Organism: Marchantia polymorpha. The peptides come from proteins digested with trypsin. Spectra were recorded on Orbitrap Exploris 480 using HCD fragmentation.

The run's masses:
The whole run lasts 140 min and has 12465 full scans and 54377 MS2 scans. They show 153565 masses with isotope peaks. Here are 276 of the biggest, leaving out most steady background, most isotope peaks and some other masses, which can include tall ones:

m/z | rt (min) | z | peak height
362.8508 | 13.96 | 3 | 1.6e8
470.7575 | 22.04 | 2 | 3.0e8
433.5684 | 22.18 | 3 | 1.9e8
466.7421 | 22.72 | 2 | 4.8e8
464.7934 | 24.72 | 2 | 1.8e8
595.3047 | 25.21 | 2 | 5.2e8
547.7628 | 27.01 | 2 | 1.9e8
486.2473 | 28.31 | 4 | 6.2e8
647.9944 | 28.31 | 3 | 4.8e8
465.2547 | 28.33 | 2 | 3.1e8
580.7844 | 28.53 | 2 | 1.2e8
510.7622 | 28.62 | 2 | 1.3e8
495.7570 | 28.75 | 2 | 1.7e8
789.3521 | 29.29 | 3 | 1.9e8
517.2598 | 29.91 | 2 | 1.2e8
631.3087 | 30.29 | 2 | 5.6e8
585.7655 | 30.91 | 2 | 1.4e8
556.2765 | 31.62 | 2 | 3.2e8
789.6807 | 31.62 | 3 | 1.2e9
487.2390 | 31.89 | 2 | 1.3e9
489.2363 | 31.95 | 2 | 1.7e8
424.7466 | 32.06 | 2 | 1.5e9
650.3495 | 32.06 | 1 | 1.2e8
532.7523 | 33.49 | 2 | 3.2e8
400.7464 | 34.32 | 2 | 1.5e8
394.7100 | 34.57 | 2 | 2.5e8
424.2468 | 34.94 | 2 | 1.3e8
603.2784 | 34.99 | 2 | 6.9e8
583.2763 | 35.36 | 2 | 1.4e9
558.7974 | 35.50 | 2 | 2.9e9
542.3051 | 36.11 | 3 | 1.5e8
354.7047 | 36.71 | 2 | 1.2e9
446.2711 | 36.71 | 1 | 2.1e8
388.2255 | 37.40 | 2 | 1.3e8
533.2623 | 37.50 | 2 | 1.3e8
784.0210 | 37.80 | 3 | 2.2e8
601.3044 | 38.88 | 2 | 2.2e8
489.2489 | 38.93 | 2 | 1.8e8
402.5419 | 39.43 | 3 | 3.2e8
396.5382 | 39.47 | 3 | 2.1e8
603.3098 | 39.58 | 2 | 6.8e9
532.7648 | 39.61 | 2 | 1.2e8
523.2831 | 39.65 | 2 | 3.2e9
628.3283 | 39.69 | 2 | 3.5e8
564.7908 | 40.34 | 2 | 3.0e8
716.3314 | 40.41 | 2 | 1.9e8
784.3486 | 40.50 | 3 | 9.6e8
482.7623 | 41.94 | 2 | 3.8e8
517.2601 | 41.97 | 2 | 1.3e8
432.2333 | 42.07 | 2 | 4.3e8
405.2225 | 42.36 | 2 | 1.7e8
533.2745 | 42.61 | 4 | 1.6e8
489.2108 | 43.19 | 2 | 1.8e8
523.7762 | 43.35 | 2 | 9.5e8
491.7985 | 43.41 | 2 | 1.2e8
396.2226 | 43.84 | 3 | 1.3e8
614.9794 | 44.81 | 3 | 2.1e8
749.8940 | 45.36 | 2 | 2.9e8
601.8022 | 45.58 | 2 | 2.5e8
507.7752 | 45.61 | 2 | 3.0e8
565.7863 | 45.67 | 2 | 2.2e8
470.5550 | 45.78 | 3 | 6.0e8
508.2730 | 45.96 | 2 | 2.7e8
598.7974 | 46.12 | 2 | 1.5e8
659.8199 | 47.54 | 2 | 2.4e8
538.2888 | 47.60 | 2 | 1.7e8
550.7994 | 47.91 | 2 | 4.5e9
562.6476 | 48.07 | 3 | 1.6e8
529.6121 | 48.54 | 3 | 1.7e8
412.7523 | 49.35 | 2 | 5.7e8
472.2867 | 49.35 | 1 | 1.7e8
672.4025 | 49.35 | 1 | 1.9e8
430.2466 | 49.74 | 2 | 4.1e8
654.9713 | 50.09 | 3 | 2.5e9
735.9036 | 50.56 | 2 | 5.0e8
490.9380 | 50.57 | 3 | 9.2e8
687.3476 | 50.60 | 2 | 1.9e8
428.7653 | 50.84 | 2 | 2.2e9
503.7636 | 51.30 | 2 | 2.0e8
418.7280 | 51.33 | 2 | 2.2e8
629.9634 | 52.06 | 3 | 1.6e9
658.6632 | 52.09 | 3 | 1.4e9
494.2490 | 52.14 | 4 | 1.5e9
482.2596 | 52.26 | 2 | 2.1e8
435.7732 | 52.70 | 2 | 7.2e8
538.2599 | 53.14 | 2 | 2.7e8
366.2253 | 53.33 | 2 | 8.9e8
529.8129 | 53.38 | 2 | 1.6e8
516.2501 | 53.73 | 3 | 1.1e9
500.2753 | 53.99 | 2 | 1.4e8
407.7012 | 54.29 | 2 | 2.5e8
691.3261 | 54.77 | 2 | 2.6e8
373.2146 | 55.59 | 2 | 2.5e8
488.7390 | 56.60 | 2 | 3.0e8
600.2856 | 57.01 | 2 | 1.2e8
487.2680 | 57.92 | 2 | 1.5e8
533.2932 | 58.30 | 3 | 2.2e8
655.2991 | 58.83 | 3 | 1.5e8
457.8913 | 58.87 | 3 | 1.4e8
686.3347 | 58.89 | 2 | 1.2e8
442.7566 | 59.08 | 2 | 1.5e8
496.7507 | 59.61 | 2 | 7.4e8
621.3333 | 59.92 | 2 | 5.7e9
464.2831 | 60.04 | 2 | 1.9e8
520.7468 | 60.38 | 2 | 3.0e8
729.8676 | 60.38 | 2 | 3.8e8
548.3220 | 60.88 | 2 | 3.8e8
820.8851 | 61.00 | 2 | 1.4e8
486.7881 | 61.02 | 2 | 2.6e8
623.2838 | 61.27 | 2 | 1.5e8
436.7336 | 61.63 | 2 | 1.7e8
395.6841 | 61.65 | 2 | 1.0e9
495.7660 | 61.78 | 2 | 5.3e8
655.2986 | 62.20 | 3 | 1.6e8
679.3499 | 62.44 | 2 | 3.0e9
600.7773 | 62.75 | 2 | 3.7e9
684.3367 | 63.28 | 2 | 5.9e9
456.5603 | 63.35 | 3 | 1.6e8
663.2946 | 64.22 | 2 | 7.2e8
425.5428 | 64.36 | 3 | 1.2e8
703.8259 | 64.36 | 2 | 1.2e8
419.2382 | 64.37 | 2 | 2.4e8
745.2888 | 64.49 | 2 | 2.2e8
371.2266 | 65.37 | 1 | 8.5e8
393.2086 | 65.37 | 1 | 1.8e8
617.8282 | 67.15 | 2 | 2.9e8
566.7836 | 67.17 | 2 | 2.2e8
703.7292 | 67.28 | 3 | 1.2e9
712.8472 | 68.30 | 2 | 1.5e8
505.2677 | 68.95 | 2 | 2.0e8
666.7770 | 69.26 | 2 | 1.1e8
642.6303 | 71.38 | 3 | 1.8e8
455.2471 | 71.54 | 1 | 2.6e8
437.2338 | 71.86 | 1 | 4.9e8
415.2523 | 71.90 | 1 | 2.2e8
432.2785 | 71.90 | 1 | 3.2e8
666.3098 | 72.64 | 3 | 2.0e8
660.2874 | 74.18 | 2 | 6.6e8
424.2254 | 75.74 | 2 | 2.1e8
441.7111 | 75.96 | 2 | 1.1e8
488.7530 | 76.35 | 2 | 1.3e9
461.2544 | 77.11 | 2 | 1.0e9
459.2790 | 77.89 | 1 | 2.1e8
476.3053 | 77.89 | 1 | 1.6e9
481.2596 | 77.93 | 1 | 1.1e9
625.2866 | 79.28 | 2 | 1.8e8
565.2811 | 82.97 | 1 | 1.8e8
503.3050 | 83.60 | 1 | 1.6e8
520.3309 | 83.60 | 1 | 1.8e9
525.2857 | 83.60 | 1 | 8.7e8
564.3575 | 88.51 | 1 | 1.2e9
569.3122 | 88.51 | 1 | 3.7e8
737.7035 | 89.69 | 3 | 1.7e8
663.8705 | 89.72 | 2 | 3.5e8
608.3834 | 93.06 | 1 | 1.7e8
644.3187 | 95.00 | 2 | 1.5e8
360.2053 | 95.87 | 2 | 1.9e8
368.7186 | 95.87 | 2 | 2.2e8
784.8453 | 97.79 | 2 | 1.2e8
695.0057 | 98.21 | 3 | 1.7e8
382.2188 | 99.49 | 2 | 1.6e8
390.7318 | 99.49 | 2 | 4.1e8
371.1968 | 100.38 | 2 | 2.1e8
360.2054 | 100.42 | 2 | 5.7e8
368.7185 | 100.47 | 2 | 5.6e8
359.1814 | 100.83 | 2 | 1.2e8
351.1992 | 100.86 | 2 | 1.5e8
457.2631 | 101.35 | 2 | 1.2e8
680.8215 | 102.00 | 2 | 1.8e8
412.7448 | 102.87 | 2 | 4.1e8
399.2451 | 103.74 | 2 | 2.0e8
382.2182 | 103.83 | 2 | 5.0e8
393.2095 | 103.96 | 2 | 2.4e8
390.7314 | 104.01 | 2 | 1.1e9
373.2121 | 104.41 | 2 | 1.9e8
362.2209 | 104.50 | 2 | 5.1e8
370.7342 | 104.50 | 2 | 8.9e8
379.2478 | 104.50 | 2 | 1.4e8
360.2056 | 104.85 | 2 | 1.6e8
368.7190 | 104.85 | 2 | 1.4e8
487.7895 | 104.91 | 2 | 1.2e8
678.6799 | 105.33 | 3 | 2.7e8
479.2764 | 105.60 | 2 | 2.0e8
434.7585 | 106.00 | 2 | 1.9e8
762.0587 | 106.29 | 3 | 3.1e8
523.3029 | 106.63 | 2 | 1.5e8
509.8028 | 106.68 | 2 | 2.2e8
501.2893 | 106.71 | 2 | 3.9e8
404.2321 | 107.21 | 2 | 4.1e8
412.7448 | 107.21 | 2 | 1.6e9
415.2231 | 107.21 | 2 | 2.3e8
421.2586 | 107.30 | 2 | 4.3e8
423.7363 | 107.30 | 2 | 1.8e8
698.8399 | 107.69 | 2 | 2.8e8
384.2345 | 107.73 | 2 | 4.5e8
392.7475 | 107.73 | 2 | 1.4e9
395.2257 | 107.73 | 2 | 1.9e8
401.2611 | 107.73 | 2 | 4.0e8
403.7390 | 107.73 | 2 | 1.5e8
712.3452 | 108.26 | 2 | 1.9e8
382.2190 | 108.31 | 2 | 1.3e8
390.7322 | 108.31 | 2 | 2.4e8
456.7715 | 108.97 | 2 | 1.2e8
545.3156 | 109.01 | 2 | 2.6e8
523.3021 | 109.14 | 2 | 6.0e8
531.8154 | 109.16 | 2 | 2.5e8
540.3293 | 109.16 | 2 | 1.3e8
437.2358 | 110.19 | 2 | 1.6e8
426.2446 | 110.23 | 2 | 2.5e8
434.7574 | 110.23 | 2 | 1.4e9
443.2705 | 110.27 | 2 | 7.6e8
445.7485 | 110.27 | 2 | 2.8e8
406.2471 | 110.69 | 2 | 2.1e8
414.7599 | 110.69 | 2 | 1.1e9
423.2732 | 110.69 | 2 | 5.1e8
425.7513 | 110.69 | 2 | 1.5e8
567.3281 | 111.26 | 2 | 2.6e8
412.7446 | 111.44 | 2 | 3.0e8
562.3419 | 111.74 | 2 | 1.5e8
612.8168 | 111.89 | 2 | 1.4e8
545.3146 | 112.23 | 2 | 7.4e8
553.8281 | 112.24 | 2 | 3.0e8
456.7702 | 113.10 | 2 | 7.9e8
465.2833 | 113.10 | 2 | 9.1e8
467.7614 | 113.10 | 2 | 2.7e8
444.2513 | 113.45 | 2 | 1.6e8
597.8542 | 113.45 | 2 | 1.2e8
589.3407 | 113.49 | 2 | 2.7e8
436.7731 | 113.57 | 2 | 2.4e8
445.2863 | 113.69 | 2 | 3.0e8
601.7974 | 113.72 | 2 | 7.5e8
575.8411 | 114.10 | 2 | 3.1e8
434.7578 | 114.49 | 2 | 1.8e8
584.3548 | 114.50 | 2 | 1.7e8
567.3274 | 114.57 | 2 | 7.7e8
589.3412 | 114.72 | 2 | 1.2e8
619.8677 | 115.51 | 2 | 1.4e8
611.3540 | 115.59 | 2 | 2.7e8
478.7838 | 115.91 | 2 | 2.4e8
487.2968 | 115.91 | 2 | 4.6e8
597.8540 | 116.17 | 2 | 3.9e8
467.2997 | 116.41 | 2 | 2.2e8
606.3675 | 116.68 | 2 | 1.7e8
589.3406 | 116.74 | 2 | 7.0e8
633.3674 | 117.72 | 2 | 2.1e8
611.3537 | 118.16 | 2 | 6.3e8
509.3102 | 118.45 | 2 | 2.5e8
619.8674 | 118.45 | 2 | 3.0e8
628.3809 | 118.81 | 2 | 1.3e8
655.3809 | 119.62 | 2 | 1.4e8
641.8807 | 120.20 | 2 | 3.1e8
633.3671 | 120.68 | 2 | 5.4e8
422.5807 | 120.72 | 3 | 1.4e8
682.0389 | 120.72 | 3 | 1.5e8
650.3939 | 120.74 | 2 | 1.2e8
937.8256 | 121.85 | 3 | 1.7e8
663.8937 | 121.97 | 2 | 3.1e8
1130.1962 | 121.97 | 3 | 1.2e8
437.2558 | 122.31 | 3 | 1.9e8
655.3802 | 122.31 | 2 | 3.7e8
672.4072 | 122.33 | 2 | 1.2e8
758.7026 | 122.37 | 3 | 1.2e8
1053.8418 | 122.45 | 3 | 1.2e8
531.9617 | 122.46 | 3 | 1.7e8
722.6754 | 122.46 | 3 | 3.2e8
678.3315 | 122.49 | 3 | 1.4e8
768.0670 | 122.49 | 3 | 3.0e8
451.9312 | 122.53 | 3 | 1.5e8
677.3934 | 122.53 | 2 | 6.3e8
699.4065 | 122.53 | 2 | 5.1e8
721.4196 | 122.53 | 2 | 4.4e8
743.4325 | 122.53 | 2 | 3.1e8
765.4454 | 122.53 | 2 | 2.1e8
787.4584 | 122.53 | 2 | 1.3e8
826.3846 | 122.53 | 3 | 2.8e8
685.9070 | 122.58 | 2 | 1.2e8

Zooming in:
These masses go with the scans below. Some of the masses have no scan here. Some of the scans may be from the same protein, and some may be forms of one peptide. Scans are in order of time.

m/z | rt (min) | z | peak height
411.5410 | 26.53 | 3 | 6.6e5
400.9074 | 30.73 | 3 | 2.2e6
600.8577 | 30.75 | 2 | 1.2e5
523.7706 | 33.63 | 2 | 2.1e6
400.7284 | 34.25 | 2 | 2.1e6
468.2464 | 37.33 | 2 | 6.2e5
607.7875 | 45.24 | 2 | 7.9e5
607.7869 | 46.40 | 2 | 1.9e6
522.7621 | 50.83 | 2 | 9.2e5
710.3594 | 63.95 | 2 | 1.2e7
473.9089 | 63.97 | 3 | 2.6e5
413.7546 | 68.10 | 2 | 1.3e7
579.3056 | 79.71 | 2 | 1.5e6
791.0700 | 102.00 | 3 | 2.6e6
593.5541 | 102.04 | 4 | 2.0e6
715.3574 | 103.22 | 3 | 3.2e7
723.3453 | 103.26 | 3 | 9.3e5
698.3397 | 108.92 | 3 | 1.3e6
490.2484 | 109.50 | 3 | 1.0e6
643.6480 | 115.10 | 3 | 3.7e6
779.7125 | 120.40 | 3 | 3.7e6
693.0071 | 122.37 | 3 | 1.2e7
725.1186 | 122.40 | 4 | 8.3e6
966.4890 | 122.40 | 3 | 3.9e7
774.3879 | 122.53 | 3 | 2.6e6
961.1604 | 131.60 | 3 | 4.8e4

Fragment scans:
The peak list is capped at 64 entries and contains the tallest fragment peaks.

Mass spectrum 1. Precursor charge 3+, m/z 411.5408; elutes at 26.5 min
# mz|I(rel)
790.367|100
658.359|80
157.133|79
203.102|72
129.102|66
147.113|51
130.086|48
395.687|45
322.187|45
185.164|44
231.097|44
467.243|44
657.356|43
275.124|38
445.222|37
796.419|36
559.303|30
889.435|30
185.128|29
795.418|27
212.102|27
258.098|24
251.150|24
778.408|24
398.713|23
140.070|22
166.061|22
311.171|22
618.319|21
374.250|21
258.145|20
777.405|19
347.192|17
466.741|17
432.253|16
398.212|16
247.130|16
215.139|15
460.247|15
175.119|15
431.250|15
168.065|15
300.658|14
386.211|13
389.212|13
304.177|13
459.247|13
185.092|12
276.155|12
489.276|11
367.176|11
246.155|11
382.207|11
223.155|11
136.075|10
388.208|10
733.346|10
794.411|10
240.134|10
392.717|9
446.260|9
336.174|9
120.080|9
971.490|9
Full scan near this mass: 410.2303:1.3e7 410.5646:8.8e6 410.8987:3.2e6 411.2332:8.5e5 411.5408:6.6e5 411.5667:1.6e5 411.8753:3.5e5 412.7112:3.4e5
Interpreted peaks:
175.12 y1
246.16 y2
374.25 y3
489.28 y4
618.32 y5
733.35 y6
367.18 y6^2
790.37 y7
395.69 y7^2
889.44 y8
445.22 y8^2
231.10 b2
300.66 y5-H2O^2
203.10 a2
Putative IDs:
1) TEIVGDEDKAR	0.99

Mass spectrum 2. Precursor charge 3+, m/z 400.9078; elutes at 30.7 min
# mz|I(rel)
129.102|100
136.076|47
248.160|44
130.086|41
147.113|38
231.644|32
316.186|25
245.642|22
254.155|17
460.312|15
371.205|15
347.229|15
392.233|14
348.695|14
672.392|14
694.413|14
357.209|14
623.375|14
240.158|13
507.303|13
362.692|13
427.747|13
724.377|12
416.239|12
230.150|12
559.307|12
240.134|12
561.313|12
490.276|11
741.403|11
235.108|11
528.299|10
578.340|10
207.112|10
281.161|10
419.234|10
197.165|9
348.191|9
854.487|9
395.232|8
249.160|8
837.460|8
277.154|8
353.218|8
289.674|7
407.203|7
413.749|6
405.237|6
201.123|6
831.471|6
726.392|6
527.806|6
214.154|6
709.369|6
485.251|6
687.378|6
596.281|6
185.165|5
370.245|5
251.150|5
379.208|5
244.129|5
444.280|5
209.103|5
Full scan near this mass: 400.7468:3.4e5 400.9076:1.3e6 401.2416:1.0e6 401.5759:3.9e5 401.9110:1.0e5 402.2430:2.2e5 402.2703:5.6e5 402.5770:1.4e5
Interpreted peaks:
147.11 y1
248.16 y2
347.23 y3
460.31 y4
623.38 y5
694.41 y6
831.47 y7
416.24 y7^2
370.25 b3
507.30 b4
254.16 b4^2
578.34 b5
289.67 b5^2
741.40 b6
371.21 b6^2
854.49 b7
427.75 b7^2
527.81 b9^2
129.10 y1-H2O
130.09 y1-NH3
230.15 y2-H2O
528.30 y9-NH3^2
240.13 b2-NH3
353.22 b3-NH3
490.28 b4-NH3
245.64 b4-NH3^2
561.31 b5-NH3
281.16 b5-NH3^2
724.38 b6-NH3
362.69 b6-NH3^2
837.46 b7-NH3
419.23 b7-NH3^2
395.23 precursor-NH3^3
201.12 int VT
207.11 int AY-CO
209.10 int HA
235.11 int AY
249.16 int YL-CO
251.15 int LH
277.15 int YL
348.19 int AYL
379.21 int QLH
485.25 int LHAY
136.08 immonium Y
Putative IDs:
1) KQLHAYLVTK	0.99

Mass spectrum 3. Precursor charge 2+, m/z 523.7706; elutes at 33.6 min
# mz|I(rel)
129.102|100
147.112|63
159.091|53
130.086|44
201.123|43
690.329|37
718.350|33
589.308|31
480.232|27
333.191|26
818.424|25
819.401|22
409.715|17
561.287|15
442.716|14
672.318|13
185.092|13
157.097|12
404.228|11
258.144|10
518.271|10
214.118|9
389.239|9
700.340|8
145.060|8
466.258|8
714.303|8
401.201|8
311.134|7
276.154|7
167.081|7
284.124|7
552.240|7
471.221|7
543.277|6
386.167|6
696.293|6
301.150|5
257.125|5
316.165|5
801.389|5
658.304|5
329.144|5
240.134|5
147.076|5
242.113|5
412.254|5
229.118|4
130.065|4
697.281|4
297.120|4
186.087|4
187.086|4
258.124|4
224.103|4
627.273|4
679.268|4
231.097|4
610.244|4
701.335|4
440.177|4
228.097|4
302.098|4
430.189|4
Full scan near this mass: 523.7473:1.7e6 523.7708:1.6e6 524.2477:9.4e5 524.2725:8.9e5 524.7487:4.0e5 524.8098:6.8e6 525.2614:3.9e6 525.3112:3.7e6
Interpreted peaks:
147.11 y1
276.15 y2
389.24 y3
561.29 y5
690.33 y6
818.42 y7
409.72 y7^2
466.26 y8^2
229.12 b2
543.28 b5
658.30 b6
129.10 y1-H2O
130.09 y1-NH3
258.14 y2-H2O
672.32 y6-H2O
401.20 y7-NH3^2
201.12 a2
302.10 int EGD
Putative IDs:
1) DLKEGDLEK	0.99

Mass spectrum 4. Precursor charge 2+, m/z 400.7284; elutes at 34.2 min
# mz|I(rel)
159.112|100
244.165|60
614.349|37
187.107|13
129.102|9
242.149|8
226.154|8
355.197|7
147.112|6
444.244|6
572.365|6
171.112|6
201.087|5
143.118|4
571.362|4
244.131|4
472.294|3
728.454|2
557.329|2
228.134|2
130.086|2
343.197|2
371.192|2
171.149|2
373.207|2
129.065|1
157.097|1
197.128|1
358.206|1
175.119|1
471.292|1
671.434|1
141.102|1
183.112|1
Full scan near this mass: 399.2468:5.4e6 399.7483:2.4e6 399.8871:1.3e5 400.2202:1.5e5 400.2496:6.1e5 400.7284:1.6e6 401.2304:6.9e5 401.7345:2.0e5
Interpreted peaks:
147.11 y1
244.17 y2
373.21 y3
444.24 y4
557.33 y5
614.35 y6
187.11 b2
244.13 b3
129.10 y1-H2O
130.09 y1-NH3
226.15 y2-H2O
355.20 y3-H2O
159.11 a2
143.12 int GL-CO
157.10 int VG
171.11 int GL
201.09 int AE
242.15 int GLA
371.19 int GLAE
Putative IDs:
1) SVGLAEPK	0.99

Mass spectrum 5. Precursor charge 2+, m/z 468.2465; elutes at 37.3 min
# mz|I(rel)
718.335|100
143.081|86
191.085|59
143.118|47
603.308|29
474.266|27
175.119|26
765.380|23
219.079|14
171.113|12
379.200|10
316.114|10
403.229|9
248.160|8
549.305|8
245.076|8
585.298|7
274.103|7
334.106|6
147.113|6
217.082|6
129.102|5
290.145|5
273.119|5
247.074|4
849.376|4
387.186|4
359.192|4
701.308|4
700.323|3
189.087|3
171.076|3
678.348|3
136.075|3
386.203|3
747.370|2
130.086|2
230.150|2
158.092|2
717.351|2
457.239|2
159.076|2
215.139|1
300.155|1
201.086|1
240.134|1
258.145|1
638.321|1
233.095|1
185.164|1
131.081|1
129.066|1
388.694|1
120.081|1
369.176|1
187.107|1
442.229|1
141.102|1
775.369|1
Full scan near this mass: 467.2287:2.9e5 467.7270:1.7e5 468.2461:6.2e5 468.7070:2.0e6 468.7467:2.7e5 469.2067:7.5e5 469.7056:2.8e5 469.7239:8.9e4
Interpreted peaks:
147.11 y1
248.16 y2
379.20 y3
549.31 y5
678.35 y6
765.38 y7
171.11 b2
258.15 b3
387.19 b4
129.10 y1-H2O
130.09 y1-NH3
747.37 y7-H2O
240.13 b3-H2O
369.18 b4-H2O
143.12 a2
230.15 a3
359.19 a4
274.10 int SEG
300.16 int EGI
Putative IDs:
1) AVSEGIMTK	0.99

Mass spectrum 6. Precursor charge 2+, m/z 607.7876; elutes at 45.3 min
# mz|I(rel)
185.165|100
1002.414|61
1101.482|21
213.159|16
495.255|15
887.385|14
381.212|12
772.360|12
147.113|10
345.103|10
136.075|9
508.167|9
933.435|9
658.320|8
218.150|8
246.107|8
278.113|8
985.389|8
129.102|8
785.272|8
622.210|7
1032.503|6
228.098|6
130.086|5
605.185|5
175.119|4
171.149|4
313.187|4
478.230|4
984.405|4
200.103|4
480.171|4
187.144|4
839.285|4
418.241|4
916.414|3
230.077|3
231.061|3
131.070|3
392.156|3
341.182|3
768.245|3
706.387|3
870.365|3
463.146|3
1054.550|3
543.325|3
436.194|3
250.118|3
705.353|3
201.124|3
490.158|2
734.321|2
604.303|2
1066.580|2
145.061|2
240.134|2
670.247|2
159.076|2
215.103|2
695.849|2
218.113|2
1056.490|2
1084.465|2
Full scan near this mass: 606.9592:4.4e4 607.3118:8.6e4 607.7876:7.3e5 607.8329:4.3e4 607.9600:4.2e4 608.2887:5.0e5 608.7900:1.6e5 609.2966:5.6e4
Interpreted peaks:
147.11 y1
218.15 y2
381.21 y3
495.26 y4
658.32 y5
772.36 y6
887.39 y7
1002.41 y8
1101.48 y9
213.16 b2
129.10 y1-H2O
130.09 y1-NH3
201.12 y2-NH3
478.23 y4-NH3
870.37 y7-NH3
984.41 y8-H2O
985.39 y8-NH3
1084.47 y9-NH3
185.17 a2
215.10 int VN(deam)
230.08 int DN
231.06 int N(deam)D
250.12 int NY-CO
278.11 int NY
345.10 int N(deam)DN
392.16 int NYN
508.17 int N(deam)DNY
136.08 immonium Y
Putative IDs:
1) IVN(deam)DNYNYAK	0.99

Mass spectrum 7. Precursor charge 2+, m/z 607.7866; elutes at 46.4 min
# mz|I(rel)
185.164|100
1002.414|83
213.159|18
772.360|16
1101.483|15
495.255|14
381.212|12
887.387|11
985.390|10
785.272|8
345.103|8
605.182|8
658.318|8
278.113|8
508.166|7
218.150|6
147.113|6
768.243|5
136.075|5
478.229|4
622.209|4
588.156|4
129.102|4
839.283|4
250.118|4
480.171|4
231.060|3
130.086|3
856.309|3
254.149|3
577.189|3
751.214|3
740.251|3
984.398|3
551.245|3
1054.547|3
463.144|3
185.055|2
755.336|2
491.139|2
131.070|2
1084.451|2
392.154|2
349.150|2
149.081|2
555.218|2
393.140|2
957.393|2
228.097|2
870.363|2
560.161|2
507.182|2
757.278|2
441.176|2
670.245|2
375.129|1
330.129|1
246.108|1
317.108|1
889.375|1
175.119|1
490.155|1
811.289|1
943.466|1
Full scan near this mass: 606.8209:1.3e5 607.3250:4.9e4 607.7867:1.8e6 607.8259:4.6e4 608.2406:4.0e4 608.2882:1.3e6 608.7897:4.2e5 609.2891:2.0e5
The same precursor as scan 6. Shared peaks include that scan's y2, y3, y4, y5, y6, y7, y8 and y9.
Interpreted peaks:
147.11 y1
218.15 y2
381.21 y3
495.26 y4
658.32 y5
772.36 y6
887.39 y7
1002.41 y8
1101.48 y9
551.25 y9^2
213.16 b2
129.10 y1-H2O
130.09 y1-NH3
478.23 y4-NH3
755.34 y6-NH3
870.36 y7-NH3
984.40 y8-H2O
985.39 y8-NH3
1084.45 y9-NH3
185.16 a2
231.06 int N(deam)D
250.12 int NY-CO
278.11 int NY
330.13 int VN(deam)D
345.10 int N(deam)DN
349.15 int NYA
392.15 int NYN
393.14 int DNY
441.18 int YNY
507.18 int DNYN
508.17 int N(deam)DNY
555.22 int NYNY
136.08 immonium Y
Putative IDs:
1) IVN(deam)DNYNYAK	0.99

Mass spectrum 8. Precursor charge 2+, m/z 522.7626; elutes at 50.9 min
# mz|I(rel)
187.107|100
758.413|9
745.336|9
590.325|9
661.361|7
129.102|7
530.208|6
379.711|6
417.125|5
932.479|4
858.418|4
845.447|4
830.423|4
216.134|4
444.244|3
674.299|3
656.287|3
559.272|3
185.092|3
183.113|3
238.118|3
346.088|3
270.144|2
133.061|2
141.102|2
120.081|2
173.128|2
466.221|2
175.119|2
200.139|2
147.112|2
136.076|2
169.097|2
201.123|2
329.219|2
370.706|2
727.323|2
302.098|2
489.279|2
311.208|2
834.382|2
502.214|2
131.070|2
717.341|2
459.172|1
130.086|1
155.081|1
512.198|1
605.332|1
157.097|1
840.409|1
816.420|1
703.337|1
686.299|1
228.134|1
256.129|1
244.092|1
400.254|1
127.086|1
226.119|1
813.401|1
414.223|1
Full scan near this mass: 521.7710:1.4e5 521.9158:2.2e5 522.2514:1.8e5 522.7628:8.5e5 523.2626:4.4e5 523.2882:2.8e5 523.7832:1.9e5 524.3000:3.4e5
Interpreted peaks:
187.11 y2
216.13 b2
329.22 b3
444.24 b4
559.27 b5
674.30 b6
745.34 b7
858.42 b8
169.10 y2-H2O
311.21 b3-H2O
656.29 b6-H2O
727.32 b7-H2O
840.41 b8-H2O
717.34 a7
830.42 a8
302.10 int DDA
346.09 int DDD
417.13 int DDDA
459.17 int LDDD
Putative IDs:
1) SKLDDDAIPA	0.99

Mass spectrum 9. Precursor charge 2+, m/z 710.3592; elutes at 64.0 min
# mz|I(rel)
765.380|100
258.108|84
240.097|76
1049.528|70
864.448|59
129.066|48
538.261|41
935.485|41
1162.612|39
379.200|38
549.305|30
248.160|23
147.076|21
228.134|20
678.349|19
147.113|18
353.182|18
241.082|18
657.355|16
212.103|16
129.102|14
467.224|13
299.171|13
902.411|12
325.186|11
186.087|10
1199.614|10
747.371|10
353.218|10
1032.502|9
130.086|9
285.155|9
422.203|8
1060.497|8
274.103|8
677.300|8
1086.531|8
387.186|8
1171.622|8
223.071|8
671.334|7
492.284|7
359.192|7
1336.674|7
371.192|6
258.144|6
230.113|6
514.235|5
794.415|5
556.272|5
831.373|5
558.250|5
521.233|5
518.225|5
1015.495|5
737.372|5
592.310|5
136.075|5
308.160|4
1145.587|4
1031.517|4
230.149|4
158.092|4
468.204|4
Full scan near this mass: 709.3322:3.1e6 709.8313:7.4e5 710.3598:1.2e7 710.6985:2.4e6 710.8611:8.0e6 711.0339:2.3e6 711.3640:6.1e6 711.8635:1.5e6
Against scan 5, the neutral mass is about 484.23 Da heavier. Shared peaks include scan 5's y1, y2, y3, y5, y6 and y7.
Interpreted peaks:
147.11 y1
248.16 y2
379.20 y3
492.28 y4
549.31 y5
678.35 y6
765.38 y7
864.45 y8
935.49 y9
1049.53 y10
1162.61 y11
258.11 b2
371.19 b3
556.27 b5
129.10 y1-H2O
130.09 y1-NH3
230.15 y2-H2O
747.37 y7-H2O
1031.52 y10-H2O
1032.50 y10-NH3
1145.59 y11-NH3
240.10 b2-H2O
241.08 b2-NH3
353.18 b3-H2O
467.22 b4-H2O
468.20 b4-NH3
538.26 b5-H2O
230.11 a2
158.09 int NA-CO
186.09 int NA
228.13 int IN
258.14 int AVS
274.10 int SEG
285.16 int NAV
299.17 int INA
387.19 int AVSE
Putative IDs:
1) EQINAVSEGIMTK	0.99

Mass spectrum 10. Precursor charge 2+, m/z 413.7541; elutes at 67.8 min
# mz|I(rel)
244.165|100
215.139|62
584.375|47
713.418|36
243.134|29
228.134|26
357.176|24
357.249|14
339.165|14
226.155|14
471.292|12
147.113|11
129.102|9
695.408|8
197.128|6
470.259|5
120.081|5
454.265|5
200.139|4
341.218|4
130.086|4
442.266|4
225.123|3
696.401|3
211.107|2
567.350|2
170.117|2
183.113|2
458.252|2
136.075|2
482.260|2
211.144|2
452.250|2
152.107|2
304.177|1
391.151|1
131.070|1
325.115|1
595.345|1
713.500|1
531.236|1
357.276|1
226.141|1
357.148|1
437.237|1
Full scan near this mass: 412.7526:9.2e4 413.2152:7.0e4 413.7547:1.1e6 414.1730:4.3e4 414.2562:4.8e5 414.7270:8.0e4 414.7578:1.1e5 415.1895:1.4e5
Interpreted peaks:
147.11 y1
244.17 y2
357.25 y3
471.29 y4
584.38 y5
713.42 y6
243.13 b2
470.26 b4
129.10 y1-H2O
130.09 y1-NH3
226.16 y2-H2O
454.27 y4-NH3
567.35 y5-NH3
695.41 y6-H2O
225.12 b2-H2O
452.25 b4-H2O
215.14 a2
442.27 a4
200.14 int LN-CO
211.14 int LP
228.13 int LN
339.17 int ELN-H2O
341.22 int LNL
357.18 int ELN
Putative IDs:
1) LELNLPK	0.99

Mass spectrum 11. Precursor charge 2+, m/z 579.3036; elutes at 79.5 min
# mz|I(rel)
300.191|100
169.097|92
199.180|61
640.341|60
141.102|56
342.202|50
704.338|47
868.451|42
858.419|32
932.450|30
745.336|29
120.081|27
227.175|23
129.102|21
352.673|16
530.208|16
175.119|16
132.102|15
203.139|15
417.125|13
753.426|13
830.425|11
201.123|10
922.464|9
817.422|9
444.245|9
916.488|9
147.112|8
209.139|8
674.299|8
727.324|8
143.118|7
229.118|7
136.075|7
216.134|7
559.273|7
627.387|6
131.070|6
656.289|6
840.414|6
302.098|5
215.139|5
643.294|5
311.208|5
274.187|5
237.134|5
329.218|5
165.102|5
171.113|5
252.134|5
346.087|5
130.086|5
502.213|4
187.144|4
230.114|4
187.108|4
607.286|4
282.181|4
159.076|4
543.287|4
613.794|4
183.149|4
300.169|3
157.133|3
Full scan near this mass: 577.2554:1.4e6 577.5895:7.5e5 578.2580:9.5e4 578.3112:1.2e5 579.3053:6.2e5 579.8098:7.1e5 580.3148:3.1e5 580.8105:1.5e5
Relative to scan 8, this peptide measures about 113.08 Da heavier. Shared peaks include scan 8's b2, b3, b4, b5, b6, b7 and b8. Moved by the same mass: that scan's y2 to 300.19 (y3 here).
Interpreted peaks:
132.10 y1
203.14 y2
300.19 y3
216.13 b2
329.22 b3
444.25 b4
559.27 b5
674.30 b6
745.34 b7
858.42 b8
282.18 y3-H2O
311.21 b3-H2O
656.29 b6-H2O
727.32 b7-H2O
840.41 b8-H2O
830.43 a8
302.10 int DDA
346.09 int DDD
417.13 int DDDA
Putative IDs:
1) SKLDDDAIPAL	0.99

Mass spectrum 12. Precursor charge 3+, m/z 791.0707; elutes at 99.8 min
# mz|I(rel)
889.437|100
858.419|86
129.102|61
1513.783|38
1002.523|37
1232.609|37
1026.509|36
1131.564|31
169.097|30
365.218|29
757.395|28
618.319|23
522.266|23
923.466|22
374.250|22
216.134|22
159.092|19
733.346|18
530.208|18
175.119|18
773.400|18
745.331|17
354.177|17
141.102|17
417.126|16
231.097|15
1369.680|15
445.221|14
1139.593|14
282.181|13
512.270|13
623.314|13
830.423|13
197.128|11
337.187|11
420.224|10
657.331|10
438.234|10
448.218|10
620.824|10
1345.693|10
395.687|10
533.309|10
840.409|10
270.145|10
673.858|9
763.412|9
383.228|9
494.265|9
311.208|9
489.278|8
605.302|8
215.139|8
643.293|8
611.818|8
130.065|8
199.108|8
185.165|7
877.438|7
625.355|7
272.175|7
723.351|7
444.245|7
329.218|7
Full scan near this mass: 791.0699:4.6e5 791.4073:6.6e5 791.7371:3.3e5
Compared with scan 1, the neutral mass is about 1138.59 Da heavier. Recurring here: that scan's y1, y3, y4, y5, y6, y7^2, y8 and y8^2. Moved by the same mass: scan 1's b2 to 1369.68 (b13 here).
Interpreted peaks:
175.12 y1
374.25 y3
489.28 y4
618.32 y5
733.35 y6
395.69 y7^2
889.44 y8
445.22 y8^2
1002.52 y9
1131.56 y10
1232.61 y11
1345.69 y12
1513.78 y14
757.40 y14^2
216.13 b2
329.22 b3
444.25 b4
745.33 b7
858.42 b8
1026.51 b10
1139.59 b11
620.82 b12^2
1369.68 b13
877.44 b17^2
199.11 b2-NH3
311.21 b3-H2O
840.41 b8-H2O
611.82 b12-H2O^2
830.42 a8
141.10 int PA-CO
169.10 int PA
197.13 int LT-H2O
215.14 int LT
231.10 int TE
282.18 int AIP
383.23 int PALT
417.13 int DDDA
512.27 int PALTE
625.36 int PALTEI
Putative IDs:
1) SKLDDDAIPALTEIVGDEDKAR	0.99

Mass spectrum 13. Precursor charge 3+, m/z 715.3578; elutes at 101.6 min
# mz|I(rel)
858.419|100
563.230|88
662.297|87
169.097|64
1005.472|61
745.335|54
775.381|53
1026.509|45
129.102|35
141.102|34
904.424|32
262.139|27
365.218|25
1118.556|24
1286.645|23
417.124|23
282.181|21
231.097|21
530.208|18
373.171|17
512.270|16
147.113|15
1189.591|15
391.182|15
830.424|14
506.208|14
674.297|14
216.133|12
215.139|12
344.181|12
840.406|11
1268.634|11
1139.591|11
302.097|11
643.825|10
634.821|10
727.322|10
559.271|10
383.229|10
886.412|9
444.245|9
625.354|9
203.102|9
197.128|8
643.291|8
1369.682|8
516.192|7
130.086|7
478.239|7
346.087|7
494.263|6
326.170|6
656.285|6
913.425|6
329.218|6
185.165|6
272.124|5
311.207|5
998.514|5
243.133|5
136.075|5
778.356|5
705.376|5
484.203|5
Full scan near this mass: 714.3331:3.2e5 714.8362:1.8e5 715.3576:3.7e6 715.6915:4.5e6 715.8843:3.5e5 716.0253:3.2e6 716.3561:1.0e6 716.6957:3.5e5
Against scan 12, this peptide measures about 227.14 Da lighter. Recurring here: that scan's b2, b3, b4, b7, b8, b10, b11 and b13. Shifted by that mass: that scan's y3 to 147.11 (y1 here), y4 to 262.14 (y2 here), y5 to 391.18 (y3 here), y6 to 506.21 (y4 here), y8 to 662.30 (y6 here).
Interpreted peaks:
147.11 y1
262.14 y2
391.18 y3
506.21 y4
563.23 y5
662.30 y6
775.38 y7
904.42 y8
1005.47 y9
1118.56 y10
1189.59 y11
1286.65 y12
643.83 y12^2
216.13 b2
329.22 b3
444.25 b4
559.27 b5
674.30 b6
745.34 b7
373.17 b7^2
858.42 b8
478.24 b9^2
1026.51 b10
1139.59 b11
1369.68 b13
129.10 y1-H2O
130.09 y1-NH3
886.41 y8-H2O
1268.63 y12-H2O
634.82 y12-H2O^2
311.21 b3-H2O
656.29 b6-H2O
727.32 b7-H2O
840.41 b8-H2O
830.42 a8
998.51 a10
141.10 int PA-CO
169.10 int PA
197.13 int LT-H2O
203.10 int TE-CO
215.14 int LT
231.10 int TE
243.13 int EI
272.12 int VGD
282.18 int AIP
302.10 int DDA
326.17 int LTE-H2O
344.18 int LTE
346.09 int DDD
383.23 int PALT
417.12 int DDDA
512.27 int PALTE
625.35 int PALTEI
Putative IDs:
1) SKLDDDAIPALTEIVGDEDK	0.99

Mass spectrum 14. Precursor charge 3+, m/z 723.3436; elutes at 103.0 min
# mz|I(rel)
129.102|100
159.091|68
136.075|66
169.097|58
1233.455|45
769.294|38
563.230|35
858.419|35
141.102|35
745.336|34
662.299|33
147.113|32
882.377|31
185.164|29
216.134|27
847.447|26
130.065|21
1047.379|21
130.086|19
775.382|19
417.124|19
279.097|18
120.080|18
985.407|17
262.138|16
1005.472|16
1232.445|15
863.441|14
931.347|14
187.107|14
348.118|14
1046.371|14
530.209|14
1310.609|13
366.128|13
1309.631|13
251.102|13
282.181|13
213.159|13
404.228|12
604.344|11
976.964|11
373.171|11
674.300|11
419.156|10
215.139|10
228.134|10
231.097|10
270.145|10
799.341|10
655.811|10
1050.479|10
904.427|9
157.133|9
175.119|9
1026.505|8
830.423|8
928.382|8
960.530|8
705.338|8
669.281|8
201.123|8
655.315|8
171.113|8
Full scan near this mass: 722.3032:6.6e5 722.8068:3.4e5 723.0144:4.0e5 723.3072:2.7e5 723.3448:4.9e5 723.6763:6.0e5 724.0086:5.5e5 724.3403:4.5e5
Against scan 13, this peptide measures about 23.96 Da heavier. Shared peaks include that scan's b7^2, b8, b10, y1, y2, y5, y6 and y7. Moved by the same mass, divided by the ion's charge: that scan's y8 to 928.38, y12 to 1310.61, y12^2 to 655.81.
Interpreted peaks:
147.11 y1
262.14 y2
563.23 y5
662.30 y6
775.38 y7
928.38 y8
1310.61 y12
655.81 y12^2
216.13 b2
674.30 b6
745.34 b7
373.17 b7^2
858.42 b8
1026.51 b10
129.10 y1-H2O
130.09 y1-NH3
830.42 a8
282.18 int AIP
417.12 int DDDA
Putative IDs:
1) SKLDDDAIPALTEIVGDEDK with an aluminium ion in place of three protons (+23.958 Da); the site is not settled	0.90

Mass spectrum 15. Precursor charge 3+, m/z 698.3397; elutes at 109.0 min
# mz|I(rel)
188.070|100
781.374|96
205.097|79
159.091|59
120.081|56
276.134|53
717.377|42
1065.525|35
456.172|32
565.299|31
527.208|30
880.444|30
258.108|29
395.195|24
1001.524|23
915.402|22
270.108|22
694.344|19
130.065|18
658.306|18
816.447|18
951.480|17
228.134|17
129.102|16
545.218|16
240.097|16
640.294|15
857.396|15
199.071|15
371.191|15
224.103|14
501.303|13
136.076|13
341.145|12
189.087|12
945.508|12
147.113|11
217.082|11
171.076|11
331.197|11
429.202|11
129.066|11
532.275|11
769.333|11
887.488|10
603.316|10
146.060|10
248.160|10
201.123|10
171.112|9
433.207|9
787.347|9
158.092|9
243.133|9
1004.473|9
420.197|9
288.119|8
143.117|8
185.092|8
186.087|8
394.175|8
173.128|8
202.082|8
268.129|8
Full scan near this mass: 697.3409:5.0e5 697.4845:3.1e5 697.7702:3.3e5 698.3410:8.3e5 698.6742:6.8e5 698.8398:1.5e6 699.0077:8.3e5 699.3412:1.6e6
Interpreted peaks:
147.11 y1
248.16 y2
395.20 y3
565.30 y5
694.34 y6
781.37 y7
880.44 y8
951.48 y9
1065.53 y10
217.08 b2
288.12 b3
545.22 b6
658.31 b7
787.35 b8
915.40 b9
129.10 y1-H2O
331.20 y3-CH4SO
501.30 y5-CH4SO
717.38 y7-CH4SO
816.45 y8-CH4SO
887.49 y9-CH4SO
1001.52 y10-CH4SO
199.07 b2-H2O
270.11 b3-H2O
341.15 b4-H2O
456.17 b5-H2O
527.21 b6-H2O
640.29 b7-H2O
769.33 b8-H2O
189.09 a2
258.11 int AAD
371.19 int LEQ
Putative IDs:
1) ESAADALEQINAVSEGIM(ox)TK	0.99

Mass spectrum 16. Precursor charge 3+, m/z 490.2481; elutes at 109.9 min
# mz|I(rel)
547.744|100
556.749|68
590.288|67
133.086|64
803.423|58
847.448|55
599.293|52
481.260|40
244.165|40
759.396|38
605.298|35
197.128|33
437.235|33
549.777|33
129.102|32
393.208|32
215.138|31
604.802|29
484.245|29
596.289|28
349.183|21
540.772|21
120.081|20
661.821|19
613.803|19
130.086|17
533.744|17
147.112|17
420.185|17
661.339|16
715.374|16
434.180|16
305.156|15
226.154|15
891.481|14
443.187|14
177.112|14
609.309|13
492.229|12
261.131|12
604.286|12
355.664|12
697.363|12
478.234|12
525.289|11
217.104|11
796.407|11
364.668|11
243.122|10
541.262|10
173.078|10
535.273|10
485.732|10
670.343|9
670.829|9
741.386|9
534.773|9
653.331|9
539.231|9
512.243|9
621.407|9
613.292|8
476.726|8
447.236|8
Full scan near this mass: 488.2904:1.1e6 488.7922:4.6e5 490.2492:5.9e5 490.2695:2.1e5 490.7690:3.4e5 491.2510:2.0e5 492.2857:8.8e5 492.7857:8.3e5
Interpreted peaks:
147.11 y1
244.17 y2
549.78 y9^2
613.80 y10^2
670.34 y11^2
447.24 y11^3
605.30 b5
129.10 y1-H2O
130.09 y1-NH3
226.15 y2-H2O
540.77 y9-H2O^2
541.26 y9-NH3^2
604.80 y10-H2O^2
661.34 y11-H2O^2
215.14 a2
484.25 precursor-H2O^3
120.08 immonium F
Putative IDs:
1) ELQSFLELNLPK and a calcium ion in place of two protons (+37.947 Da), position not fixed by the fragments	0.90

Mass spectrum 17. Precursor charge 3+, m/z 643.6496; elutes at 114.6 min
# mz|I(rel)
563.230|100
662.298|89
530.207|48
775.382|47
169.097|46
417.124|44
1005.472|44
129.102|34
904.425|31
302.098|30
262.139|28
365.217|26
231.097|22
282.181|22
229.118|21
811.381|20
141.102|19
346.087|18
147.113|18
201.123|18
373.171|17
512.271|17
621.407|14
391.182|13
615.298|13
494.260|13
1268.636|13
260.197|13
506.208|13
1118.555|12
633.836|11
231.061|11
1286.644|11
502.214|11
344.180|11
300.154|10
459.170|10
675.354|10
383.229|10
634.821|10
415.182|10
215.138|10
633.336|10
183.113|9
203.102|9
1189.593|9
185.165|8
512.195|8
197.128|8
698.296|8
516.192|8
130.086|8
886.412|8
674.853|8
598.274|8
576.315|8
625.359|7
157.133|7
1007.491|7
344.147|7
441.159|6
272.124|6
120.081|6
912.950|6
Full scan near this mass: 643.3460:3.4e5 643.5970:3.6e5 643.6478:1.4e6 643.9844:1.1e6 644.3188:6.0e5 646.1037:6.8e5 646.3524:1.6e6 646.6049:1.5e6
Relative to scan 13, this peptide measures about 215.12 Da lighter. Recurring here: that scan's y5, y6, y7, y8, y9, y10, y11 and y12. Shifted by that mass: that scan's b4 to 229.12 (b2 here), b5 to 344.15 (b3 here), b6 to 459.17 (b4 here), b7 to 530.21 (b5 here), b10 to 811.38 (b8 here).
Interpreted peaks:
147.11 y1
262.14 y2
391.18 y3
506.21 y4
563.23 y5
662.30 y6
775.38 y7
904.43 y8
1005.47 y9
1118.56 y10
1189.59 y11
1286.64 y12
229.12 b2
344.15 b3
459.17 b4
530.21 b5
811.38 b8
129.10 y1-H2O
130.09 y1-NH3
373.17 y3-H2O
886.41 y8-H2O
1268.64 y12-H2O
634.82 y12-H2O^2
441.16 b4-H2O
512.20 b5-H2O
201.12 a2
502.21 a5
141.10 int PA-CO
169.10 int PA
197.13 int LT-H2O
203.10 int TE-CO
215.14 int LT
231.06 int DD
231.10 int TE
272.12 int VGD
282.18 int AIP
300.15 int DAI
302.10 int DDA
344.18 int LTE
346.09 int DDD
383.23 int PALT
415.18 int DDAI
417.12 int DDDA
512.27 int PALTE
Putative IDs:
1) LDDDAIPALTEIVGDEDK	0.99

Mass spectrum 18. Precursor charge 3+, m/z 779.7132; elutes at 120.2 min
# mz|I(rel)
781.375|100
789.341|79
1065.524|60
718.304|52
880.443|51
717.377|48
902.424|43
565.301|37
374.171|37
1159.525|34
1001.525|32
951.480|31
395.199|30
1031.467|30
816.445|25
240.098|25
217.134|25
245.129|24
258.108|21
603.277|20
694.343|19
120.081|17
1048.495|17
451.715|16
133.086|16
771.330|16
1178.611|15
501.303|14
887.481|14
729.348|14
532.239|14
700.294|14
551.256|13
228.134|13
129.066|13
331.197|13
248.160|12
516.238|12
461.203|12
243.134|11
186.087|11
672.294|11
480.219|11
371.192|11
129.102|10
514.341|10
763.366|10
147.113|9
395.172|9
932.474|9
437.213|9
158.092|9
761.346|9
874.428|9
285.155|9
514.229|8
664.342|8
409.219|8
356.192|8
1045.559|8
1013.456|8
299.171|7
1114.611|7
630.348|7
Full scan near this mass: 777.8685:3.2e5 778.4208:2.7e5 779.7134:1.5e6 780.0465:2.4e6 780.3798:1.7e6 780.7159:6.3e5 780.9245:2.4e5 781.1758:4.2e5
Relative to scan 15, this peptide measures about 244.12 Da heavier. Recurring here: that scan's y2, y3, y5, y6, y7, y8, y9 and y10. Moved by the same mass: scan 15's b2 to 461.20 (b4 here), b3 to 532.24 (b5 here), b6 to 789.34 (b8 here), b7 to 902.42 (b9 here), b8 to 1031.47 (b10 here).
Interpreted peaks:
147.11 y1
248.16 y2
395.20 y3
565.30 y5
694.34 y6
781.38 y7
880.44 y8
951.48 y9
1065.52 y10
1178.61 y11
245.13 b2
374.17 b3
461.20 b4
532.24 b5
603.28 b6
718.30 b7
789.34 b8
902.42 b9
1031.47 b10
1159.53 b11
129.10 y1-H2O
331.20 y3-CH4SO
501.30 y5-CH4SO
630.35 y6-CH4SO
717.38 y7-CH4SO
763.37 y7-H2O
816.45 y8-CH4SO
887.48 y9-CH4SO
1001.53 y10-CH4SO
1048.50 y10-NH3
1114.61 y11-CH4SO
514.23 b5-H2O
700.29 b7-H2O
771.33 b8-H2O
1013.46 b10-H2O
217.13 a2
761.35 a8
874.43 a9
158.09 int NA-CO
186.09 int NA
228.13 int IN
240.10 int EQ-H2O
243.13 int LE
258.11 int EQ
285.16 int NAV
299.17 int INA
356.19 int QIN
371.19 int LEQ
120.08 immonium F
Putative IDs:
1) PFESAADALEQINAVSEGIM(ox)TK	0.99

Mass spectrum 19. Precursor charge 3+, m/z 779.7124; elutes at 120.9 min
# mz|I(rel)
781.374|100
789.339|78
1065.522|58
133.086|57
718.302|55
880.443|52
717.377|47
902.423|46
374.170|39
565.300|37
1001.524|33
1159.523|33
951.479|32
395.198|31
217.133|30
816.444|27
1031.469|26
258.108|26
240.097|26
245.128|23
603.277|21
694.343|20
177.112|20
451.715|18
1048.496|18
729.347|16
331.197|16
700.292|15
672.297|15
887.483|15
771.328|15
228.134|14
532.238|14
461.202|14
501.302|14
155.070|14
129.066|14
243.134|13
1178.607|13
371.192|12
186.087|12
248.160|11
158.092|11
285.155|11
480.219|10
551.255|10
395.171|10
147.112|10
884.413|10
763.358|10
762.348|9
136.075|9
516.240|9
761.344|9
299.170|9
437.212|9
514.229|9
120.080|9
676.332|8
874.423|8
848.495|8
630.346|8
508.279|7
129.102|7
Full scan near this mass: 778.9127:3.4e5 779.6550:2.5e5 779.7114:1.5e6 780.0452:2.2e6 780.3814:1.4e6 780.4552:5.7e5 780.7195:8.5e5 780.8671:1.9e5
The same precursor as scan 18. The peaks in common include that scan's y3, y5, y6, y7, y8, y9, y10 and y11.
Interpreted peaks:
147.11 y1
248.16 y2
395.20 y3
508.28 y4
565.30 y5
694.34 y6
781.37 y7
880.44 y8
951.48 y9
1065.52 y10
1178.61 y11
245.13 b2
374.17 b3
461.20 b4
532.24 b5
603.28 b6
718.30 b7
789.34 b8
902.42 b9
1031.47 b10
1159.52 b11
129.10 y1-H2O
331.20 y3-CH4SO
501.30 y5-CH4SO
630.35 y6-CH4SO
676.33 y6-H2O
717.38 y7-CH4SO
763.36 y7-H2O
816.44 y8-CH4SO
887.48 y9-CH4SO
1001.52 y10-CH4SO
1048.50 y10-NH3
514.23 b5-H2O
700.29 b7-H2O
771.33 b8-H2O
884.41 b9-H2O
217.13 a2
761.34 a8
874.42 a9
158.09 int NA-CO
186.09 int NA
228.13 int IN
240.10 int EQ-H2O
243.13 int LE
258.11 int EQ
285.16 int NAV
299.17 int INA
371.19 int LEQ
120.08 immonium F
Putative IDs:
1) PFESAADALEQINAVSEGIM(ox)TK	0.99

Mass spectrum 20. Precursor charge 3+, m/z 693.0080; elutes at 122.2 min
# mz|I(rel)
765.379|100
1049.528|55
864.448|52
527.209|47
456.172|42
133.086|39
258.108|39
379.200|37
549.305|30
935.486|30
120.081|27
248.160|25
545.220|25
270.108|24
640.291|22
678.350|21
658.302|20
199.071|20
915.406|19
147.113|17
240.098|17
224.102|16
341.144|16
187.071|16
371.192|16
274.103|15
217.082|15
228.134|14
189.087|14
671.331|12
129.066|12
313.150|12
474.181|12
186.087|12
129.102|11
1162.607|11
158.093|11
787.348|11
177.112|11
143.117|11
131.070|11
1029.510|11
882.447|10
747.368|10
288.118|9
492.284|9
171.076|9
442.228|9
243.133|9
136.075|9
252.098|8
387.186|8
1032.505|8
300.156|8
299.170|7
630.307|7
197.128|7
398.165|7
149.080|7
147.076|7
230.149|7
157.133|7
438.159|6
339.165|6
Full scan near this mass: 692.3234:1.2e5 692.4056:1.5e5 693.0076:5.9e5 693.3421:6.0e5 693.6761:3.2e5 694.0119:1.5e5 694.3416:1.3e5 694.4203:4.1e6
Compared with scan 15, the neutral mass is about 16.00 Da lighter. The peaks in common include that scan's b2, b3, b6, b7, b8, b9, y1 and y2. Moved by the same mass: that scan's y3 to 379.20, y5 to 549.31, y6 to 678.35, y7 to 765.38, y8 to 864.45.
Interpreted peaks:
147.11 y1
248.16 y2
379.20 y3
492.28 y4
549.31 y5
678.35 y6
765.38 y7
864.45 y8
935.49 y9
1049.53 y10
1162.61 y11
217.08 b2
288.12 b3
474.18 b5
545.22 b6
658.30 b7
787.35 b8
915.41 b9
129.10 y1-H2O
230.15 y2-H2O
747.37 y7-H2O
1032.51 y10-NH3
199.07 b2-H2O
270.11 b3-H2O
341.14 b4-H2O
456.17 b5-H2O
527.21 b6-H2O
640.29 b7-H2O
189.09 a2
630.31 a7
158.09 int NA-CO
186.09 int NA
187.07 int AD
228.13 int IN
240.10 int EQ-H2O
243.13 int LE
258.11 int EQ
274.10 int SEG
299.17 int INA
300.16 int DAL
371.19 int LEQ
387.19 int AVSE
442.23 int ALEQ
Putative IDs:
1) ESAADALEQINAVSEGIMTK	0.99

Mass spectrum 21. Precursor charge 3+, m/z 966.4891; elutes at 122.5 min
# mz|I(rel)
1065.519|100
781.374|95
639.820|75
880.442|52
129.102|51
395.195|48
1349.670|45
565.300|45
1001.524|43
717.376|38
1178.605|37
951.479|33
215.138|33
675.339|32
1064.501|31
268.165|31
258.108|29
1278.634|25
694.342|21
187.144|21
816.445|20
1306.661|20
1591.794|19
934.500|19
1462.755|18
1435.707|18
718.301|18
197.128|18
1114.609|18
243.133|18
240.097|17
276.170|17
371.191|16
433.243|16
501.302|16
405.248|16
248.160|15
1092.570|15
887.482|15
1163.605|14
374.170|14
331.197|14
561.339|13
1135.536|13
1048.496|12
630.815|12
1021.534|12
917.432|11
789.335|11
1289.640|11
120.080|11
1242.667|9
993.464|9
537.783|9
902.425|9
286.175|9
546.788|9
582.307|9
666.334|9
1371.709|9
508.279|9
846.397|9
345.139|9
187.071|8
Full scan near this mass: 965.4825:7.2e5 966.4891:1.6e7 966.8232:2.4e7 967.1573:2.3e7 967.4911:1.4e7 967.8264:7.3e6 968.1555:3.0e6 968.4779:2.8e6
Compared with scan 18, the neutral mass is about 560.33 Da heavier. Recurring here: scan 18's y3, y5, y6, y7, y8, y9, y10 and y11. Shifted by that mass: scan 18's b3 to 934.50 (b8 here), b4 to 1021.53 (b9 here), b5 to 1092.57 (b10 here), b6 to 1163.61 (b11 here), b7 to 1278.63 (b12 here).
Interpreted peaks:
248.16 y2
395.20 y3
508.28 y4
565.30 y5
694.34 y6
781.37 y7
880.44 y8
951.48 y9
1065.52 y10
1178.61 y11
1306.66 y12
1435.71 y13
215.14 b2
286.18 b3
433.24 b4
561.34 b5
934.50 b8
1021.53 b9
1092.57 b10
546.79 b10^2
1163.61 b11
582.31 b11^2
1278.63 b12
639.82 b12^2
1349.67 b13
675.34 b13^2
1462.76 b14
1591.79 b15
129.10 y1-H2O
331.20 y3-CH4SO
501.30 y5-CH4SO
717.38 y7-CH4SO
816.45 y8-CH4SO
887.48 y9-CH4SO
1001.52 y10-CH4SO
1048.50 y10-NH3
1114.61 y11-CH4SO
1242.67 y12-CH4SO
1289.64 y12-NH3
1371.71 y13-CH4SO
197.13 b2-H2O
268.17 b3-H2O
537.78 b10-H2O^2
630.82 b12-H2O^2
666.33 b13-H2O^2
187.14 a2
405.25 a4
187.07 int AD
240.10 int EQ-H2O
243.13 int LE
258.11 int EQ
276.17 int FK
345.14 int SAAD
371.19 int LEQ
374.17 int PFE
120.08 immonium F
Putative IDs:
1) LTAFKPFESAADALEQINAVSEGIM(ox)TK	0.99

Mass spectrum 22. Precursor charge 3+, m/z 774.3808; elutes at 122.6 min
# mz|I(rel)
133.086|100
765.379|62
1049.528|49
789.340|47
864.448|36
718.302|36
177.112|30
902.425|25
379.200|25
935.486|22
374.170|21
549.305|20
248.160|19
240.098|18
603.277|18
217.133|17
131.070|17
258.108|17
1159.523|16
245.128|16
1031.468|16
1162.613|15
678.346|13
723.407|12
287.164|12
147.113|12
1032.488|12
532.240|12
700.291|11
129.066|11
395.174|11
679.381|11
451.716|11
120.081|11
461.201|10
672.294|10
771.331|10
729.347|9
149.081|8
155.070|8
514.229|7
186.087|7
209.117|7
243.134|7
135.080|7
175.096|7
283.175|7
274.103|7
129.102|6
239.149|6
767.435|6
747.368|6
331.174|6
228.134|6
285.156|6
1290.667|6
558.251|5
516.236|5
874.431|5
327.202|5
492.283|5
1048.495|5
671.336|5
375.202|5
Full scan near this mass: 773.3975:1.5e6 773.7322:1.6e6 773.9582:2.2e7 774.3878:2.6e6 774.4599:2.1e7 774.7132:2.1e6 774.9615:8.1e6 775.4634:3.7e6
Relative to scan 19, this peptide measures about 15.99 Da lighter. Recurring here: scan 19's b6, b7, b8, b9, b10, b11, y1 and y2. Moved by the same mass: that scan's y3 to 379.20, y4 to 492.28, y5 to 549.31, y6 to 678.35, y7 to 765.38.
Interpreted peaks:
147.11 y1
248.16 y2
379.20 y3
492.28 y4
549.31 y5
678.35 y6
765.38 y7
864.45 y8
935.49 y9
1049.53 y10
1162.61 y11
1290.67 y12
245.13 b2
374.17 b3
461.20 b4
532.24 b5
603.28 b6
718.30 b7
789.34 b8
902.43 b9
1031.47 b10
1159.52 b11
129.10 y1-H2O
747.37 y7-H2O
514.23 b5-H2O
700.29 b7-H2O
771.33 b8-H2O
217.13 a2
874.43 a9
186.09 int NA
228.13 int IN
240.10 int EQ-H2O
243.13 int LE
258.11 int EQ
274.10 int SEG
285.16 int NAV
120.08 immonium F
Putative IDs:
1) PFESAADALEQINAVSEGIMTK	0.99

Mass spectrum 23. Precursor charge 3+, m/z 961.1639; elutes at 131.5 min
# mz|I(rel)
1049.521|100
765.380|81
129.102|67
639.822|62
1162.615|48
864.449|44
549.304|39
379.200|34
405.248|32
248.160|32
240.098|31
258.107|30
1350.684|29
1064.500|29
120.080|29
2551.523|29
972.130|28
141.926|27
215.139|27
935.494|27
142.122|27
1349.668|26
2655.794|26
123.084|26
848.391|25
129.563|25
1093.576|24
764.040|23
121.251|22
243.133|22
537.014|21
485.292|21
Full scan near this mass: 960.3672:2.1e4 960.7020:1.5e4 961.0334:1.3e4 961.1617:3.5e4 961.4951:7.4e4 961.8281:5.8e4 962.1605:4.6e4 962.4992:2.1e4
Against scan 21, this peptide measures about 15.98 Da lighter. Recurring here: scan 21's b2, b12^2, b13 and y2. Shifted by that mass: scan 21's y7 to 765.38, y8 to 864.45, y9 to 935.49, y10 to 1049.52, y11 to 1162.62.
Interpreted peaks:
248.16 y2
379.20 y3
549.30 y5
765.38 y7
864.45 y8
935.49 y9
1049.52 y10
1162.62 y11
215.14 b2
639.82 b12^2
1349.67 b13
129.10 y1-H2O
240.10 int EQ-H2O
243.13 int LE
258.11 int EQ
120.08 immonium F
Putative IDs:
1) LTAFKPFESAADALEQINAVSEGIMTK	0.90

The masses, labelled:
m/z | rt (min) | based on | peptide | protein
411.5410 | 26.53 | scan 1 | TEIVGDEDKAR | Nucleolar protein 56 (A0A176VUP9)
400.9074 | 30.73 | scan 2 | KQLHAYLVTK | Nucleolar protein 56 (A0A176VUP9)
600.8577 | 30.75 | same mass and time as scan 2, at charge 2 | KQLHAYLVTK | Nucleolar protein 56 (A0A176VUP9)
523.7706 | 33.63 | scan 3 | DLKEGDLEK | Nucleolar protein 56 (A0A176VUP9)
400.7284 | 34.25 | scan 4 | SVGLAEPK | Nucleolar protein 56 (A0A176VUP9)
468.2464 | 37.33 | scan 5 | AVSEGIMTK | Nucleolar protein 56 (A0A176VUP9)
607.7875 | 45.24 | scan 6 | IVN(deam)DNYNYAK | Nucleolar protein 56 (A0A176VUP9)
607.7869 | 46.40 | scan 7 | IVN(deam)DNYNYAK | Nucleolar protein 56 (A0A176VUP9)
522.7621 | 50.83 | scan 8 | SKLDDDAIPA | Nucleolar protein 56 (A0A176VUP9)
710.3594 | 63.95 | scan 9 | EQINAVSEGIMTK | Nucleolar protein 56 (A0A176VUP9)
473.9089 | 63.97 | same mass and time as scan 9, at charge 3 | EQINAVSEGIMTK | Nucleolar protein 56 (A0A176VUP9)
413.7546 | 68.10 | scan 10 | LELNLPK | Nucleolar protein 56 (A0A176VUP9)
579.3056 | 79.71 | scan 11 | SKLDDDAIPAL | Nucleolar protein 56 (A0A176VUP9)
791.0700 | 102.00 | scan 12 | SKLDDDAIPALTEIVGDEDKAR | Nucleolar protein 56 (A0A176VUP9)
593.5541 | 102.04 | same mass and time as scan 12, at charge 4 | SKLDDDAIPALTEIVGDEDKAR | Nucleolar protein 56 (A0A176VUP9)
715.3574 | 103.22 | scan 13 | SKLDDDAIPALTEIVGDEDK | Nucleolar protein 56 (A0A176VUP9)
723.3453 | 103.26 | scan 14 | SKLDDDAIPALTEIVGDEDK + an aluminium ion in place of three protons (+23.958 Da) (site open) | Nucleolar protein 56 (A0A176VUP9)
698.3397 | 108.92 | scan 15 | ESAADALEQINAVSEGIM(ox)TK | Nucleolar protein 56 (A0A176VUP9)
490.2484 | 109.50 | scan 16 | ELQSFLELNLPK + a calcium ion in place of two protons (+37.947 Da) (site open) | Nucleolar protein 56 (A0A176VUP9)
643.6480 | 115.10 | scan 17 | LDDDAIPALTEIVGDEDK | Nucleolar protein 56 (A0A176VUP9)
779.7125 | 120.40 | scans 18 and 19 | PFESAADALEQINAVSEGIM(ox)TK | Nucleolar protein 56 (A0A176VUP9)
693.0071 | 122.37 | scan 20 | ESAADALEQINAVSEGIMTK | Nucleolar protein 56 (A0A176VUP9)
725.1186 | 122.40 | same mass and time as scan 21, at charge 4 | LTAFKPFESAADALEQINAVSEGIM(ox)TK | Nucleolar protein 56 (A0A176VUP9)
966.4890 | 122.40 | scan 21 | LTAFKPFESAADALEQINAVSEGIM(ox)TK | Nucleolar protein 56 (A0A176VUP9)
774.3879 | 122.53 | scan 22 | PFESAADALEQINAVSEGIMTK | Nucleolar protein 56 (A0A176VUP9)
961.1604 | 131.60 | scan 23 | LTAFKPFESAADALEQINAVSEGIMTK | Nucleolar protein 56 (A0A176VUP9)

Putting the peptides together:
- Scans 1, 2, 3, 4, 5, 6, 7, 8, 9, 10, 11, 12, 13, 14, 15, 16, 17, 18, 19, 20, 21, 22 and 23: 17 peptides of Nucleolar protein 56 (AXG93_2415s1090, A0A176VUP9). These scans cover residues 91-129, 139-146, 182-190, 250-259, 268-289 and 326-335 of its 618 residues.